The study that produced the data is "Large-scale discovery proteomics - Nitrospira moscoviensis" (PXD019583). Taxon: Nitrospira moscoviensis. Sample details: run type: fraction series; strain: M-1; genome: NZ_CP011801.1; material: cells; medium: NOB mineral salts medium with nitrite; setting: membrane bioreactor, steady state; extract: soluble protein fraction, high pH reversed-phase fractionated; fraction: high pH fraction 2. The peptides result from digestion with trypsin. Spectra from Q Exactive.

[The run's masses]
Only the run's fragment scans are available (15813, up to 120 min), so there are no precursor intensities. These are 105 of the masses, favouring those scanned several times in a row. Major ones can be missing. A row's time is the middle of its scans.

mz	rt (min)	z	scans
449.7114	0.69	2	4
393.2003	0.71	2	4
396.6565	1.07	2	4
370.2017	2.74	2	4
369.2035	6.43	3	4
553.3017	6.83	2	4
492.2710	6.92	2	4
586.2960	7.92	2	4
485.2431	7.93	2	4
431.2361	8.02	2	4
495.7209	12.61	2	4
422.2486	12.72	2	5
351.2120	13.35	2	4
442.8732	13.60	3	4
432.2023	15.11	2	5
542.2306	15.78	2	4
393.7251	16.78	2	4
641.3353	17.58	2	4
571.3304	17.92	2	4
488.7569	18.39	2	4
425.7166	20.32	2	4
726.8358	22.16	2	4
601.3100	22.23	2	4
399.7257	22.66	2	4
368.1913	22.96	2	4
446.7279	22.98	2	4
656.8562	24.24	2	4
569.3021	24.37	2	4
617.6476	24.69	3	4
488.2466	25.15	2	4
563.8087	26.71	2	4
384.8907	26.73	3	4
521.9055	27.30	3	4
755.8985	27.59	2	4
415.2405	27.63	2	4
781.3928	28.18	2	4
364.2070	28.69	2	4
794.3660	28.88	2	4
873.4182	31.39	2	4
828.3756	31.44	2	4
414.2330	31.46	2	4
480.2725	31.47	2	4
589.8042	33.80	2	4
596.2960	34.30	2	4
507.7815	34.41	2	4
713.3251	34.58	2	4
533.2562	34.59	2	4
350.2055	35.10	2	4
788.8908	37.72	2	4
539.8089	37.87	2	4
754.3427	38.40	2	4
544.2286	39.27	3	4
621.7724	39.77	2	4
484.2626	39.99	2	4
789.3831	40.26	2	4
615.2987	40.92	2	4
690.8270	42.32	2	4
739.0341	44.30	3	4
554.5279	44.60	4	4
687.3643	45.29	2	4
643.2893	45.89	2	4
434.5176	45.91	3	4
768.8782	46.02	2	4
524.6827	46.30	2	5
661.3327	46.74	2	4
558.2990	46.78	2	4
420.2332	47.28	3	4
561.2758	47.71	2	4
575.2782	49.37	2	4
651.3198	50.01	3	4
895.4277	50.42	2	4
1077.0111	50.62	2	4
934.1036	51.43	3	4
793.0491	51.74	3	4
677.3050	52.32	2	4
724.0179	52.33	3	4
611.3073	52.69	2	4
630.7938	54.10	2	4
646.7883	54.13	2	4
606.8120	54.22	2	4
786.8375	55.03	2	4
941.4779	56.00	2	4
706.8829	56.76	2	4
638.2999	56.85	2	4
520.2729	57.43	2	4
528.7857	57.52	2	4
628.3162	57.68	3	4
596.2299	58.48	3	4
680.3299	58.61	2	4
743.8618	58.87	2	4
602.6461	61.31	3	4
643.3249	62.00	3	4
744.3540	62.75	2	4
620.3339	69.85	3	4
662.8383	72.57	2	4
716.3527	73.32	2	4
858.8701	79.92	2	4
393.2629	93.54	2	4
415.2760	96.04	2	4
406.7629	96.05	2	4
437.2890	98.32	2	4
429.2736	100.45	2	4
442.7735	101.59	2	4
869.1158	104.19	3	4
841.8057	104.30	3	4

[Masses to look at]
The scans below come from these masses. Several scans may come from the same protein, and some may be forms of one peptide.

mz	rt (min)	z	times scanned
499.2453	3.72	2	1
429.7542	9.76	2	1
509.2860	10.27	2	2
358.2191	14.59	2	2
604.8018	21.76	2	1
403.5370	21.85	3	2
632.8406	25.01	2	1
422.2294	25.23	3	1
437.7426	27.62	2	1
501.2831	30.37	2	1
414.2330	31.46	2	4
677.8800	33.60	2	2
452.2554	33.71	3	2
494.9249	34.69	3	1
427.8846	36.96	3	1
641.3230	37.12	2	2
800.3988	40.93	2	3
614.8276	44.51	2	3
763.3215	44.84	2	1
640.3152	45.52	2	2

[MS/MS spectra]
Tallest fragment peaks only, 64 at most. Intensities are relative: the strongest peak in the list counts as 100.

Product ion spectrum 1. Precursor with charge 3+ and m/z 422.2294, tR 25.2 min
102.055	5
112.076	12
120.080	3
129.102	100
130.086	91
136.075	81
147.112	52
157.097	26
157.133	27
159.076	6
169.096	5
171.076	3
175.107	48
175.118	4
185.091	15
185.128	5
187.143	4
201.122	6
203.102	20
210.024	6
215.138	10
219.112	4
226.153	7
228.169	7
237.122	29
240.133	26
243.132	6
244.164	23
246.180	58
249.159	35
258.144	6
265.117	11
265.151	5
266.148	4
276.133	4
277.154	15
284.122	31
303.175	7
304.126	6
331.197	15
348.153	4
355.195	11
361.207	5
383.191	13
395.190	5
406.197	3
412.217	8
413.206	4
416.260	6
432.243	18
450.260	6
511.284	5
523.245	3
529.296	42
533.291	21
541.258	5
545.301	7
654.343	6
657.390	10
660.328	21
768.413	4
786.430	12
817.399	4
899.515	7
Interpretation: TTYLEKPADVK [confident]
Peaks accounted for: y1 (147.112), y2 (246.180), y3 (361.207), y4 (432.243), y5 (529.296), y5++ (265.151), y6 (657.390), y7 (786.430), y8 (899.515), y8++ (450.260), b2 (203.102), y1-H2O (129.102), y1-NH3 (130.086), y2-H2O (228.169), y5-H2O (511.284), b2-H2O (185.091), b3-H2O (348.153), a2 (175.107), internal PA (169.096), internal LE-CO (215.138), internal KP (226.153), internal TY-CO (237.122), internal EK-H2O (240.133), internal LE (243.132), internal YL-CO (249.159), internal EK (258.144), internal TY (265.117), internal YL (277.154), internal PAD (284.122), internal EKP (355.195), internal PADV (383.191), internal YLE (406.197), internal KPAD (412.217), imm(E) (102.055), imm(Y) (136.075)
Likely co-fragmented peptide: ALDELGAR, charge 2, m/z 422.73; its peaks: y1 (175.118), b2 (185.128), y3 (303.175), y4 (416.260), y5 (545.301), y6 (660.328)

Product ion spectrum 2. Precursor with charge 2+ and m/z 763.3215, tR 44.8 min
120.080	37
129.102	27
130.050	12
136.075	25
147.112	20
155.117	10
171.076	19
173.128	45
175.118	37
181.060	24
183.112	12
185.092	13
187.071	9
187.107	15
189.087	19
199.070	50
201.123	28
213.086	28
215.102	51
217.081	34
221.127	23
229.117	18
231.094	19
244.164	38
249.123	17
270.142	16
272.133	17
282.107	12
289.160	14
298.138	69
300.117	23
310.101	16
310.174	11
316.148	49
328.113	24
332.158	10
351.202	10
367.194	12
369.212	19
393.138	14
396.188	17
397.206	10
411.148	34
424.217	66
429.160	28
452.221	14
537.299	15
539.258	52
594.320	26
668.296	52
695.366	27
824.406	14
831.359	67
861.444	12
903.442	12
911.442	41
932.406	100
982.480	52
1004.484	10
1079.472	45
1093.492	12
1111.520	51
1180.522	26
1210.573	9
Interpretation: ESETFTYESYNR [confident]
Peaks accounted for: y1 (175.118), y2 (289.160), y3 (452.221), y4 (539.258), y5 (668.296), y6 (831.359), y7 (932.406), y8 (1079.472), y9 (1180.522), b2 (217.081), y2-NH3 (272.133), b2-H2O (199.070), b3-H2O (328.113), b4-H2O (429.160), a2 (189.087), imm(F) (120.080), imm(Y) (136.075)
Likely co-fragmented peptide: VDTVEASETGIGGYK, charge 2, m/z 763.37; its peaks: y1 (147.112), b2 (215.102), y2 (310.174), b3 (316.148), y3 (367.194), y4 (424.217), y5 (537.299), y6 (594.320), y7 (695.366), y8 (824.406), y9 (911.442), y10 (982.480), y11 (1111.520)

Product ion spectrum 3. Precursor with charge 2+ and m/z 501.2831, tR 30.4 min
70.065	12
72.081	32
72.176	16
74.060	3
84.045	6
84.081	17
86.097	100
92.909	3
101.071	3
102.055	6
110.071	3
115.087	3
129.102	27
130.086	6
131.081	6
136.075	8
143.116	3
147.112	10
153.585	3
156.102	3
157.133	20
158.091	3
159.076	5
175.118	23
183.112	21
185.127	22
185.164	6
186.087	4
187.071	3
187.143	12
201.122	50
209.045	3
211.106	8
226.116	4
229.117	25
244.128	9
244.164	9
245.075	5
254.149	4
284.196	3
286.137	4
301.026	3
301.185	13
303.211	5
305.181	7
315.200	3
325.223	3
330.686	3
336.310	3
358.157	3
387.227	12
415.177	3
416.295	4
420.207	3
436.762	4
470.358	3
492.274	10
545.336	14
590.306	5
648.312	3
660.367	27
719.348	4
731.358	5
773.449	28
Interpretation: EVLDELKR [confident]
Peaks accounted for: y1 (175.118), y2 (303.211), y3 (416.295), y4 (545.336), y5 (660.367), y5++ (330.686), y6 (773.449), y6++ (387.227), y7++ (436.762), b2 (229.117), y1-NH3 (158.091), b2-H2O (211.106), a1 (102.055), a2 (201.122), parent-H2O++ (492.274), internal DE (245.075), internal LDE (358.157), imm(V) (72.081), imm(E-H2O) (84.045), imm(K-NH3) (84.081), imm(L/I) (86.097)

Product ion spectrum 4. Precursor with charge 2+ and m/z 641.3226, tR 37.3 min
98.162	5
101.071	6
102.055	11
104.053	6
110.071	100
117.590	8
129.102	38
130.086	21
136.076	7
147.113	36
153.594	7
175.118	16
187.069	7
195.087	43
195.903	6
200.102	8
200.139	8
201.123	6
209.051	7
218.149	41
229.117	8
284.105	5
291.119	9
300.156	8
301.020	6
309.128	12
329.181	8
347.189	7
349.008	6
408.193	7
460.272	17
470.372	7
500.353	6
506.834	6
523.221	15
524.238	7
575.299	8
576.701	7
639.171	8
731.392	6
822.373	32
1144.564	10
Interpretation: HGNVDLADLEAK [confident]
Peaks accounted for: y1 (147.113), y2 (218.149), y3 (347.189), y4 (460.272), y5 (575.299), y11 (1144.564), b2 (195.087), b3 (309.128), b4 (408.193), b5 (523.221), b8 (822.373), y1-H2O (129.102), y1-NH3 (130.086), y2-H2O (200.139), y2-NH3 (201.123), y3-H2O (329.181), b3-H2O (291.119), b10-NH3++ (524.238), internal AD (187.069), internal DL (229.117), imm(E) (102.055), imm(H) (110.071)

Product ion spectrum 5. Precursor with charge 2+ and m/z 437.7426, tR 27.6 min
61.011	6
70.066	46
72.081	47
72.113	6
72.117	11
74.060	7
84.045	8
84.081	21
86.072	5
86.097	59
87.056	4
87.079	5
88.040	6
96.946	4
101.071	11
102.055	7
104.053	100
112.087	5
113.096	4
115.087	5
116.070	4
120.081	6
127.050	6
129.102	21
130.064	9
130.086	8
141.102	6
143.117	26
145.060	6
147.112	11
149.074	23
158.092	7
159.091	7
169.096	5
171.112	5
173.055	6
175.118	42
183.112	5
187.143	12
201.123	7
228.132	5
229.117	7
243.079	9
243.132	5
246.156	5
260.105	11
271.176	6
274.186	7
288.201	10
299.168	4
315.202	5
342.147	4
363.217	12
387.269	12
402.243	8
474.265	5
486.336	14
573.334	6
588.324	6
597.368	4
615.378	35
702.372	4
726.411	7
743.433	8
Interpretation: MQEVVLR [confident]
Peaks accounted for: y1 (175.118), y2 (288.201), y3 (387.269), y4 (486.336), y5 (615.378), y6 (743.433), b2 (260.105), y1-NH3 (158.092), y2-NH3 (271.176), y5-H2O (597.368), y6-NH3 (726.411), y6-H2O++ (363.217), b2-NH3 (243.079), internal EV-CO (201.123), internal EV (229.117), imm(V) (72.081), imm(E-H2O) (84.045), imm(L/I) (86.097), imm(Q) (101.071), imm(E) (102.055), imm(M) (104.053), imm(R-NH3) (112.087)

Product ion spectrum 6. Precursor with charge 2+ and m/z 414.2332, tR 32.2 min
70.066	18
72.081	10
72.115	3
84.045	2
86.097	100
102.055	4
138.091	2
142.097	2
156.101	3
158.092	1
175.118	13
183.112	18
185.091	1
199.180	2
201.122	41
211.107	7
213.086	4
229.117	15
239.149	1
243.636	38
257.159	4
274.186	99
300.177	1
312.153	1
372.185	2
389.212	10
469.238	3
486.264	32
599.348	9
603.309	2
Interpretation: EVLPDVR [confident]
Peaks accounted for: y1 (175.118), y2 (274.186), y3 (389.212), y4 (486.264), y4++ (243.636), y5 (599.348), y5++ (300.177), b2 (229.117), y1-NH3 (158.092), y2-NH3 (257.159), y3-NH3 (372.185), y4-NH3 (469.238), b2-H2O (211.107), a1 (102.055), a2 (201.122), internal PD-CO (185.091), internal PD (213.086), internal PDV (312.153), imm(P) (70.066), imm(V) (72.081), imm(E-H2O) (84.045), imm(L/I) (86.097)

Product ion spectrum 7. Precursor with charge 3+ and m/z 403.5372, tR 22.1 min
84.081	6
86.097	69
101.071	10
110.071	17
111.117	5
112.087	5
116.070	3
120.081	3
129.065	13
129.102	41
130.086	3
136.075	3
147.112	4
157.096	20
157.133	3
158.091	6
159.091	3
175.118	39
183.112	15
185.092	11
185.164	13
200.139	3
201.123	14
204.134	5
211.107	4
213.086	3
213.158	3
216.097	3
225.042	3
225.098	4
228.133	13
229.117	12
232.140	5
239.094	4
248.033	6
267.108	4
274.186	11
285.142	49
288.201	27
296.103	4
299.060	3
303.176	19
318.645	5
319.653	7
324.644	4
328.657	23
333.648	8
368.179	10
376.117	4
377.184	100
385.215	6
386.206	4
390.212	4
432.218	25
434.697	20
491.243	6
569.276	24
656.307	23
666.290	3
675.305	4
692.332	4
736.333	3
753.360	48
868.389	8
Interpretation: AGVLDPSHEAGR [confident]
Peaks accounted for: y1 (175.118), y2 (232.140), y3 (303.176), y4 (432.218), y5 (569.276), y5++ (285.142), y6 (656.307), y6++ (328.657), y7 (753.360), y7++ (377.184), y8 (868.389), y8++ (434.697), y9++ (491.243), b2 (129.065), b3 (228.133), y1-NH3 (158.091), y6-H2O++ (319.653), y7-NH3 (736.333), y7-H2O++ (368.179), a2 (101.071), a3 (200.139), internal GV-CO (129.102), internal GV (157.096), internal PS (185.092), internal VL-CO (185.164), internal LD-CO (201.123), internal DP (213.086), internal VL (213.158), internal SH (225.098), internal LD (229.117), internal HE (267.108), imm(L/I) (86.097), imm(H) (110.071), imm(R-NH3) (112.087)

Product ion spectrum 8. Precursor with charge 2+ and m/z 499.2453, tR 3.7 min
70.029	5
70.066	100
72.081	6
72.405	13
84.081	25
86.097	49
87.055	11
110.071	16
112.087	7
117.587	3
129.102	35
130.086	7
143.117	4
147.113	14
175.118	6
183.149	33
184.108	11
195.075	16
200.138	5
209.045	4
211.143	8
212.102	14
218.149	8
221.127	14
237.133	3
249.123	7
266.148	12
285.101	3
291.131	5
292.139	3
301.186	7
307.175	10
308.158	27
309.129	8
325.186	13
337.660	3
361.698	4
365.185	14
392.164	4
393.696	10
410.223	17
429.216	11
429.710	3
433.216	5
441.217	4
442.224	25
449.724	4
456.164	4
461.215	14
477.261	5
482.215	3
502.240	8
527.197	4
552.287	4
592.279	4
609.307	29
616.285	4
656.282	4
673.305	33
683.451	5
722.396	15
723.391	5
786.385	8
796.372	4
Interpretation: NPLGNHM(+15.99)AK [confident]
Peaks accounted for: y1 (147.113), y2 (218.149), y3 (365.185), y4 (502.240), y5 (616.285), y6 (673.305), y7 (786.385), y7++ (393.696), y8++ (442.224), b2 (212.102), b3 (325.186), y1-H2O (129.102), y1-NH3 (130.086), y2-H2O (200.138), y3-CH4SO (301.186), y5-CH4SO (552.287), y6-CH4SO (609.307), y6-NH3 (656.282), y7-CH4SO++ (361.698), y8-CH4SO++ (410.223), b2-NH3 (195.075), b3-H2O (307.175), b3-NH3 (308.158), a1 (87.055), a2 (184.108), internal PL-CO (183.149), internal PL (211.143), internal HM(+15.99) (285.101), internal GNH (309.129), internal GNHM(+15.99) (456.164), imm(P) (70.066), imm(K-NH3) (84.081), imm(L/I) (86.097), imm(H) (110.071)

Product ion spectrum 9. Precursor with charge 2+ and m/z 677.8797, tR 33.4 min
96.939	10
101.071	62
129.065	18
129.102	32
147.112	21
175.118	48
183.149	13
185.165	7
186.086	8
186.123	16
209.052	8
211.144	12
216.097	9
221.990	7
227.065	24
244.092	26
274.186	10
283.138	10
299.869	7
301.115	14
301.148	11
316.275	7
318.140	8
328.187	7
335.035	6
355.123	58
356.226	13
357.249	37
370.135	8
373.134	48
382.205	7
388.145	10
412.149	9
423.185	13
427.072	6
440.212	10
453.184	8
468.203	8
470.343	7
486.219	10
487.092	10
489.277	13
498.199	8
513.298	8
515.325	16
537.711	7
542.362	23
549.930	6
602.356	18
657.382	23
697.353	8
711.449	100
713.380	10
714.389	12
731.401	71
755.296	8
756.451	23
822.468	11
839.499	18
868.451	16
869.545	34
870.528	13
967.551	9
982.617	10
Interpretation: EDQILVDGKPIK [confident]
Peaks accounted for: y1 (147.112), y3 (357.249), y5 (542.362), y6 (657.382), y7 (756.451), y8 (869.545), y9 (982.617), b3 (373.134), b4 (486.219), y1-H2O (129.102), b2-H2O (227.065), b3-H2O (355.123), b4-H2O (468.203), internal DGK (301.148), internal LVD (328.187), imm(Q) (101.071)

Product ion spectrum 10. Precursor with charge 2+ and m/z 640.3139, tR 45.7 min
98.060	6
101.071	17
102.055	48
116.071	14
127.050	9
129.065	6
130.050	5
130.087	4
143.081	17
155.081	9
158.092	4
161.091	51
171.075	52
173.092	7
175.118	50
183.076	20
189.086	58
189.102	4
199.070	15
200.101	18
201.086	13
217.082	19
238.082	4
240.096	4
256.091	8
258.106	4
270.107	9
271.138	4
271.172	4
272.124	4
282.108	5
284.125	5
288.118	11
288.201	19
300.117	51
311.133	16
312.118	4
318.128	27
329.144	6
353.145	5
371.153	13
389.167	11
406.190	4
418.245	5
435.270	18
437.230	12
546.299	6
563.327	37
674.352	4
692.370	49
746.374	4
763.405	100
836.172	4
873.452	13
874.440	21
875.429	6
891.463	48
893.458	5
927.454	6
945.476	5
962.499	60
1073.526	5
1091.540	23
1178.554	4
Interpretation: TSEAQAEQFLR [confident]
Peaks accounted for: y1 (175.118), y2 (288.201), y3 (435.270), y4 (563.327), y5 (692.370), y6 (763.405), y7 (891.463), y8 (962.499), y9 (1091.540), b2 (189.086), b3 (318.128), b4 (389.167), y1-NH3 (158.092), y2-NH3 (271.172), y3-NH3 (418.245), y4-NH3 (546.299), y5-H2O (674.352), y6-NH3 (746.374), y7-H2O (873.452), y7-NH3 (874.440), y7-H2O++ (437.230), y8-NH3 (945.476), y9-H2O (1073.526), b2-H2O (171.075), b3-H2O (300.117), b4-H2O (371.153), a2 (161.091), internal EA-CO (173.092), internal EA-H2O (183.076), internal SE-H2O (199.070), internal AQ (200.101), internal EA (201.086), internal SE (217.082), internal EQ-H2O (240.096), internal EQ (258.106), internal SEA-H2O (270.107), internal AQA (271.138), internal SEA (288.118), internal EAQ-H2O (311.133), internal EAQ (329.144), imm(Q) (101.071), imm(E) (102.055)

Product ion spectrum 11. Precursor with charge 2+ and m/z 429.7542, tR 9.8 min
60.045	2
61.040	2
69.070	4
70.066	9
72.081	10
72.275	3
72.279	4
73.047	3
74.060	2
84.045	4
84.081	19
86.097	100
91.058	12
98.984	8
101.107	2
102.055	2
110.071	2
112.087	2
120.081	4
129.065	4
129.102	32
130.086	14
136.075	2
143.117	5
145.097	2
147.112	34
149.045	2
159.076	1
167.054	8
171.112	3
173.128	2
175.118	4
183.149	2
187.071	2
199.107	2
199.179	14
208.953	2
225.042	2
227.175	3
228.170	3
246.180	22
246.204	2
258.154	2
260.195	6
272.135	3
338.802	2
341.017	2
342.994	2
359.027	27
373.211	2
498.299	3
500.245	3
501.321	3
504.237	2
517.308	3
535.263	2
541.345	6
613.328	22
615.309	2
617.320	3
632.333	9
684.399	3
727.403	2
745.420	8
Interpretation: ILDRDVK [confident]
Peaks accounted for: y1 (147.112), y2 (246.180), y4 (517.308), y5 (632.333), y6 (745.420), y6++ (373.211), b2 (227.175), b4 (498.299), b5 (613.328), y1-H2O (129.102), y1-NH3 (130.086), y2-H2O (228.170), y5-NH3 (615.309), y6-H2O (727.403), a2 (199.179), internal DR (272.135), internal LDRD (500.245), imm(V) (72.081), imm(K-NH3) (84.081), imm(L/I) (86.097), imm(K) (101.107), imm(R-NH3) (112.087)

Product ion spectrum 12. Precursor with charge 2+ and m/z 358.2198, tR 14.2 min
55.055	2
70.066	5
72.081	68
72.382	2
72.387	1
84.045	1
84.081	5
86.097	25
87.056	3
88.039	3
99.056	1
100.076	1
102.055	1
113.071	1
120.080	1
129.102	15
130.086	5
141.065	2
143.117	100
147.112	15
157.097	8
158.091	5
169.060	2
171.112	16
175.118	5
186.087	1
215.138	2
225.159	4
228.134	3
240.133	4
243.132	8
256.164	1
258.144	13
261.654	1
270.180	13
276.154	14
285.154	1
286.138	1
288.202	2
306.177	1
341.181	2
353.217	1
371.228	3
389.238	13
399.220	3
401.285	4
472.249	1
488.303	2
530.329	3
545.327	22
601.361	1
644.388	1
Interpretation: AVGVLEK [confident]
Peaks accounted for: y1 (147.112), y2 (276.154), y3 (389.238), y4 (488.303), y5 (545.327), y6 (644.388), b2 (171.112), b3 (228.134), y1-H2O (129.102), y1-NH3 (130.086), y2-H2O (258.144), y3-H2O (371.228), a2 (143.117), internal VG (157.097), internal LE-CO (215.138), internal LE (243.132), internal VGV (256.164), internal GVL (270.180), internal GVLE (399.220), imm(V) (72.081), imm(E-H2O) (84.045), imm(K-NH3) (84.081), imm(L/I) (86.097), imm(E) (102.055)

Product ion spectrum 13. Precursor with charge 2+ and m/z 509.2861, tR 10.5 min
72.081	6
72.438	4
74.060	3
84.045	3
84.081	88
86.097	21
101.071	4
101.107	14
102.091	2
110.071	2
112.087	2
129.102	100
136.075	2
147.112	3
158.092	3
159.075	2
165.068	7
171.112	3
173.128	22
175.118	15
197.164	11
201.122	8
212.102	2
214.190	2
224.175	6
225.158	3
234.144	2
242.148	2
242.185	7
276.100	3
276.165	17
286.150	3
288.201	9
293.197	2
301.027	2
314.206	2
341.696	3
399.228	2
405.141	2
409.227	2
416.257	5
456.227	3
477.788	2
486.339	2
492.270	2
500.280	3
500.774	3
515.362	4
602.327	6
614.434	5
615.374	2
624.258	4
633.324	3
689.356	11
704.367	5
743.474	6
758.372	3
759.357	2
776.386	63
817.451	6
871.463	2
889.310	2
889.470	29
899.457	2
Interpretation: KLSSGELQR [confident]
Peaks accounted for: y1 (175.118), y5 (602.327), y6 (689.356), y7 (776.386), y8 (889.470), b2 (242.185), y1-NH3 (158.092), y2-NH3 (286.150), y7-H2O (758.372), y7-NH3 (759.357), y8-H2O (871.463), b2-H2O (224.175), b2-NH3 (225.158), a1 (101.107), a2 (214.190), parent-H2O++ (500.280), parent-NH3++ (500.774), imm(E-H2O) (84.045), imm(K-NH3) (84.081), imm(L/I) (86.097), imm(Q) (101.071), imm(R-NH3) (112.087)

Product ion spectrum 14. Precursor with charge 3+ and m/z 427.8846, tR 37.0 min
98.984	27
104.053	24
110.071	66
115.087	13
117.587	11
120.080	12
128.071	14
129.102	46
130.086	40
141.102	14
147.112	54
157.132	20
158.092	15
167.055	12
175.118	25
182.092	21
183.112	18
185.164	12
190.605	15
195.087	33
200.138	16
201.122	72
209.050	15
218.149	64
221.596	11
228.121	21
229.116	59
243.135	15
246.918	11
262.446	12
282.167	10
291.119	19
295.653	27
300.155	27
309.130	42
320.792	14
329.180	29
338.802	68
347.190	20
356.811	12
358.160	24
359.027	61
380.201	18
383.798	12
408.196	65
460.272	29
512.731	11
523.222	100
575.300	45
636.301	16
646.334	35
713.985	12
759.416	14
The same neutral mass as scan 4, at another charge and at about the same time. Recurring here: scan 4's b3, b4, b5, y1, y2, y3, y4 and y5.
Interpretation: HGNVDLADLEAK [confident]
Peaks accounted for: y1 (147.112), y2 (218.149), y3 (347.190), y4 (460.272), y5 (575.300), y6 (646.334), y7 (759.416), b2 (195.087), b3 (309.130), b4 (408.196), b5 (523.222), b6 (636.301), y1-H2O (129.102), y1-NH3 (130.086), y2-H2O (200.138), y2-NH3 (201.122), y3-H2O (329.180), b3-H2O (291.119), a4 (380.201), internal DL (229.116), internal DLA (300.155), internal DLE (358.160), imm(H) (110.071)

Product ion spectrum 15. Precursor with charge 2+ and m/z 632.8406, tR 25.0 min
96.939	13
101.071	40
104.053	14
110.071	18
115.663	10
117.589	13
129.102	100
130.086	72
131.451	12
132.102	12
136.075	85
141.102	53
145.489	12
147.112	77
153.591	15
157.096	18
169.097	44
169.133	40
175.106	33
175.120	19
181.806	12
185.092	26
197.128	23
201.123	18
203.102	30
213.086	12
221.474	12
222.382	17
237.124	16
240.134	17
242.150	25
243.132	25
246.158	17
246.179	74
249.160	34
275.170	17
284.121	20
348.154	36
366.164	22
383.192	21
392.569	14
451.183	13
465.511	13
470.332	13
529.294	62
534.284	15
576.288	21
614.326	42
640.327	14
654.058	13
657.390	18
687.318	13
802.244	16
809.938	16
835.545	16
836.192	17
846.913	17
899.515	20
Same neutral mass as scan 1, in a different charge state and at about the same time. Shared peaks include scan 1's b2, y1, y2, y5, y6 and y8.
Interpretation: TTYLEKPADVK [confident]
Peaks accounted for: y1 (147.112), y2 (246.179), y5 (529.294), y6 (657.390), y8 (899.515), b2 (203.102), b3 (366.164), y1-H2O (129.102), y1-NH3 (130.086), b2-H2O (185.092), b3-H2O (348.154), a2 (175.106), internal PAD (284.121), internal PADV (383.192), imm(Y) (136.075)

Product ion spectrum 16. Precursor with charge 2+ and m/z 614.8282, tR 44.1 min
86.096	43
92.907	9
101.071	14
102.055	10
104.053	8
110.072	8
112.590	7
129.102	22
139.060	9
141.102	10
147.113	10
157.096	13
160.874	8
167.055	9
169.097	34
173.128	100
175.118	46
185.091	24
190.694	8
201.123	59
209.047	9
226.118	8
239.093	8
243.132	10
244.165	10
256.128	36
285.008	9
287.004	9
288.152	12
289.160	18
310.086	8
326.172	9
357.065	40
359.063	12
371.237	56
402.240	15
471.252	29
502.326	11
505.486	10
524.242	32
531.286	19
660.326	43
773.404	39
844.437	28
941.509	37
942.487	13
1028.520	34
Interpretation: TVSPAIEELGGR [confident]
Peaks accounted for: y1 (175.118), y3 (289.160), y4 (402.240), y5 (531.286), y6 (660.326), y7 (773.404), y8 (844.437), y9 (941.509), y9++ (471.252), y10 (1028.520), b2 (201.123), b3 (288.152), a2 (173.128), internal PA-CO (141.102), internal SP-CO (157.096), internal PA (169.097), internal SP (185.091), internal IE (243.132), internal SPA (256.128), imm(L/I) (86.096), imm(E) (102.055)

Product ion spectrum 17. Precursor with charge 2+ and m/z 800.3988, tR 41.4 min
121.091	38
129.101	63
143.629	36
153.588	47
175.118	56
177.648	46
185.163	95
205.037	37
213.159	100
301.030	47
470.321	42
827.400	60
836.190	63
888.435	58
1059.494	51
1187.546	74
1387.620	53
Interpretation: VLAEGANGPTTLDADR [fairly confident]
Peaks accounted for: y1 (175.118), y8 (888.435), y10 (1059.494), y12 (1187.546), y14 (1387.620), b2 (213.159), a2 (185.163)

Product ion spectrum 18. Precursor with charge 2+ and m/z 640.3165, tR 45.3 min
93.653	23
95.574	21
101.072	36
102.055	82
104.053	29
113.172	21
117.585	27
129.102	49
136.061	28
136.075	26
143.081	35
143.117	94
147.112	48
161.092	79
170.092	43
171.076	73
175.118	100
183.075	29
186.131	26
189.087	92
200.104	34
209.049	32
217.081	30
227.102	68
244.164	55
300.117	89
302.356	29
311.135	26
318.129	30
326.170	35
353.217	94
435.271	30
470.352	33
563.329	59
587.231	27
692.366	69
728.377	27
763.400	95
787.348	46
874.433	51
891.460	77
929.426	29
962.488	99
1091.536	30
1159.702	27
Same precursor as scan 10 and at about the same time. Recurring here: that scan's y1, y3, y4, y5, y6, y7, y8 and y9.
Interpretation: TSEAQAEQFLR [confident]
Peaks accounted for: y1 (175.118), y3 (435.271), y4 (563.329), y5 (692.366), y6 (763.400), y7 (891.460), y8 (962.488), y9 (1091.536), b2 (189.087), b3 (318.129), y7-NH3 (874.433), b2-H2O (171.076), b3-H2O (300.117), a2 (161.092), internal AQ (200.104), internal SE (217.081), imm(Q) (101.072), imm(E) (102.055)

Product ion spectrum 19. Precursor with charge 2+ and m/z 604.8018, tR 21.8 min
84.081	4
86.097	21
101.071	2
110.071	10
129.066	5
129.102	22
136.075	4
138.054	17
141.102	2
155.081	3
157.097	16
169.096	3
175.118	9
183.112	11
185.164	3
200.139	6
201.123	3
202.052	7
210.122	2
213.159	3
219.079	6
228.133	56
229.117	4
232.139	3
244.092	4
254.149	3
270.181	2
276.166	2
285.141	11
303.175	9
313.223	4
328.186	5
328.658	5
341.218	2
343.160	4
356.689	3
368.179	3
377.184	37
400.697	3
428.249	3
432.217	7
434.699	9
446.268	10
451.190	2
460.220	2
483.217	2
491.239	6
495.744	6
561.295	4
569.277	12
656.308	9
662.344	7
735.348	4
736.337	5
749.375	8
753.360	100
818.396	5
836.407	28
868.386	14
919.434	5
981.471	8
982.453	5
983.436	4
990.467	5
Same neutral mass as scan 7, in a different charge state and at about the same time. The peaks in common include scan 7's y5, y6, y6++, y7, y7++, y8, y8++ and y9++.
Interpretation: AGVLDPSHEAGR [confident]
Peaks accounted for: y1 (175.118), y2 (232.139), y3 (303.175), y4 (432.217), y5 (569.277), y6 (656.308), y6++ (328.658), y7 (753.360), y7++ (377.184), y8 (868.386), y8++ (434.699), y9 (981.471), y9++ (491.239), b2 (129.066), b3 (228.133), b4 (341.218), y7-H2O (735.348), y7-NH3 (736.337), y7-H2O++ (368.179), b3-H2O (210.122), a2 (101.071), a3 (200.139), a4 (313.223), internal VL-CO (185.164), internal LD-CO (201.123), internal VL (213.159), internal LD (229.117), internal GVL (270.181), internal VLD (328.186), internal PSHE (451.190), imm(L/I) (86.097), imm(H) (110.071)
Likely co-fragmented peptide: GVAM(+15.99)SSTDGLTR, charge 2, m/z 605.79; its peaks: b2 (157.097), y2 (276.166), y4 (446.268), y5 (561.295), y6 (662.344), y7 (749.375), y8 (836.407), y9 (983.436)

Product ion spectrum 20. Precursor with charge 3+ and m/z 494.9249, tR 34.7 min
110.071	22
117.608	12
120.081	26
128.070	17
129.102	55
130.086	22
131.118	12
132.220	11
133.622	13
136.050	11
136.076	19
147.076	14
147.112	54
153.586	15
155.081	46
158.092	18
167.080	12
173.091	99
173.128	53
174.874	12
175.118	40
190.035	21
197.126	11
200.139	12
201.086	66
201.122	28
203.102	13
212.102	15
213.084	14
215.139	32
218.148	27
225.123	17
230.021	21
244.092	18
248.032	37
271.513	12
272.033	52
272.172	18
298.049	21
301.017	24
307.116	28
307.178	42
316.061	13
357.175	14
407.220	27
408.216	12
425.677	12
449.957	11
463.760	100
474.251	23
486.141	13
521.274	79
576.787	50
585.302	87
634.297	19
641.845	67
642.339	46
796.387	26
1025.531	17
Interpretation: AEIQDIAEGRQPR [confident]
Peaks accounted for: y1 (175.118), y2 (272.172), y5++ (307.178), y7++ (407.220), y8++ (463.760), y9++ (521.274), y10++ (585.302), y11++ (641.845), b2 (201.086), y1-NH3 (158.092), y10-NH3++ (576.787), a2 (173.091), internal QD (244.092), internal IQD (357.175)

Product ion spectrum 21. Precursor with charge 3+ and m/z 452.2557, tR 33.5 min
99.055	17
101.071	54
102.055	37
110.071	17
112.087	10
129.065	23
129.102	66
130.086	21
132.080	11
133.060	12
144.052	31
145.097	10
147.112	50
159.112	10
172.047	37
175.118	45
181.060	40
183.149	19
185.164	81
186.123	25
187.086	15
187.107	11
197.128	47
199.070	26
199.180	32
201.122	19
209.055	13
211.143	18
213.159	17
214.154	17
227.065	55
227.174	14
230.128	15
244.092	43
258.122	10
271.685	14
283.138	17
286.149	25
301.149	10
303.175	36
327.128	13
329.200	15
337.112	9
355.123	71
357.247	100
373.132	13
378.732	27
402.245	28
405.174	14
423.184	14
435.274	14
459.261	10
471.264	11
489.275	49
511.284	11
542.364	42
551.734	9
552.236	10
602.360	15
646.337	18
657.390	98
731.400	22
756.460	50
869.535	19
The same neutral mass as scan 9, in a different charge state and at about the same time. Recurring here: scan 9's b3, y1, y3, y5, y6, y7 and y8.
Interpretation: EDQILVDGKPIK [confident]
Peaks accounted for: y1 (147.112), y3 (357.247), y5 (542.364), y5++ (271.685), y6 (657.390), y6++ (329.200), y7 (756.460), y7++ (378.732), y8 (869.535), y8++ (435.274), b3 (373.132), y1-H2O (129.102), y1-NH3 (130.086), b2-H2O (227.065), b3-H2O (355.123), a1 (102.055), internal DGK (301.149), imm(Q) (101.071)

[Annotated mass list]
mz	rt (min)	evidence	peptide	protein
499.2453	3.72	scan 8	NPLGNHM(+15.99)AK	rplM
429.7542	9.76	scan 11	ILDRDVK	HD/PDEase domain-containing protein (A0A0K2GH56)
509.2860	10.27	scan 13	KLSSGELQR	gdhA
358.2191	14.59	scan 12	AVGVLEK	OsmC family protein (A0A0K2G7D7)
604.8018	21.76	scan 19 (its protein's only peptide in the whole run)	AGVLDPSHEAGR	Uncharacterized protein (A0A0K2GCW5) (rests on one peptide)
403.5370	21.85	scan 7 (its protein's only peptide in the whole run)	AGVLDPSHEAGR	Uncharacterized protein (A0A0K2GCW5) (rests on one peptide)
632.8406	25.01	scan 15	TTYLEKPADVK	rplM
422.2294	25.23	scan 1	TTYLEKPADVK	rplM
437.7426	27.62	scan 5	MQEVVLR	Uncharacterized protein (A0A0K2GGW2)
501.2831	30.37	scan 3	EVLDELKR	gcvP
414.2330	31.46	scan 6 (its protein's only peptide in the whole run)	EVLPDVR	rpsG (rests on one peptide)
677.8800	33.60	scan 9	EDQILVDGKPIK	gapA
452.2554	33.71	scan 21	EDQILVDGKPIK	gapA
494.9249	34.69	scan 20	AEIQDIAEGRQPR	gcvP
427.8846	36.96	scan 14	HGNVDLADLEAK	gcvP
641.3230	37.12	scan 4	HGNVDLADLEAK	gcvP
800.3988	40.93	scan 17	VLAEGANGPTTLDADR	gdhA
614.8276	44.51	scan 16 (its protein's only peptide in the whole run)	TVSPAIEELGGR	Putative Glutathione transferase FosA (A0A0K2GJ72) (rests on one peptide)
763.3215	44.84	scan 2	ESETFTYESYNR	OsmC family protein (A0A0K2G7D7)
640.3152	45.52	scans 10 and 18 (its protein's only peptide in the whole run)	TSEAQAEQFLR	UPF0102 protein NITMOv2_3562 (A0A0K2GGJ5) (rests on one peptide)

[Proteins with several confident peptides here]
- Scans 1, 8 and 15: 2 peptides of Large ribosomal subunit protein uL13 (rplM, A0A0K2GC42). These scans cover residues 2-12 and 112-120 of its 142 residues.
- Scans 2 and 12: 2 peptides of OsmC family protein (NITMOv2_0455, A0A0K2G7D7). These scans cover residues 13-24 and 87-93 of its 148 residues.
- Scans 3, 4, 14 and 20: 3 peptides of Glycine dehydrogenase (decarboxylating) (gcvP, A0A0K2G6R6). These scans cover residues 65-72, 629-640 and 881-893 of its 962 residues.
- Scans 13 and 17: 2 peptides of Glutamate dehydrogenase (gdhA, A0A0K2G876). These scans cover residues 116-124 and 313-328 of its 418 residues.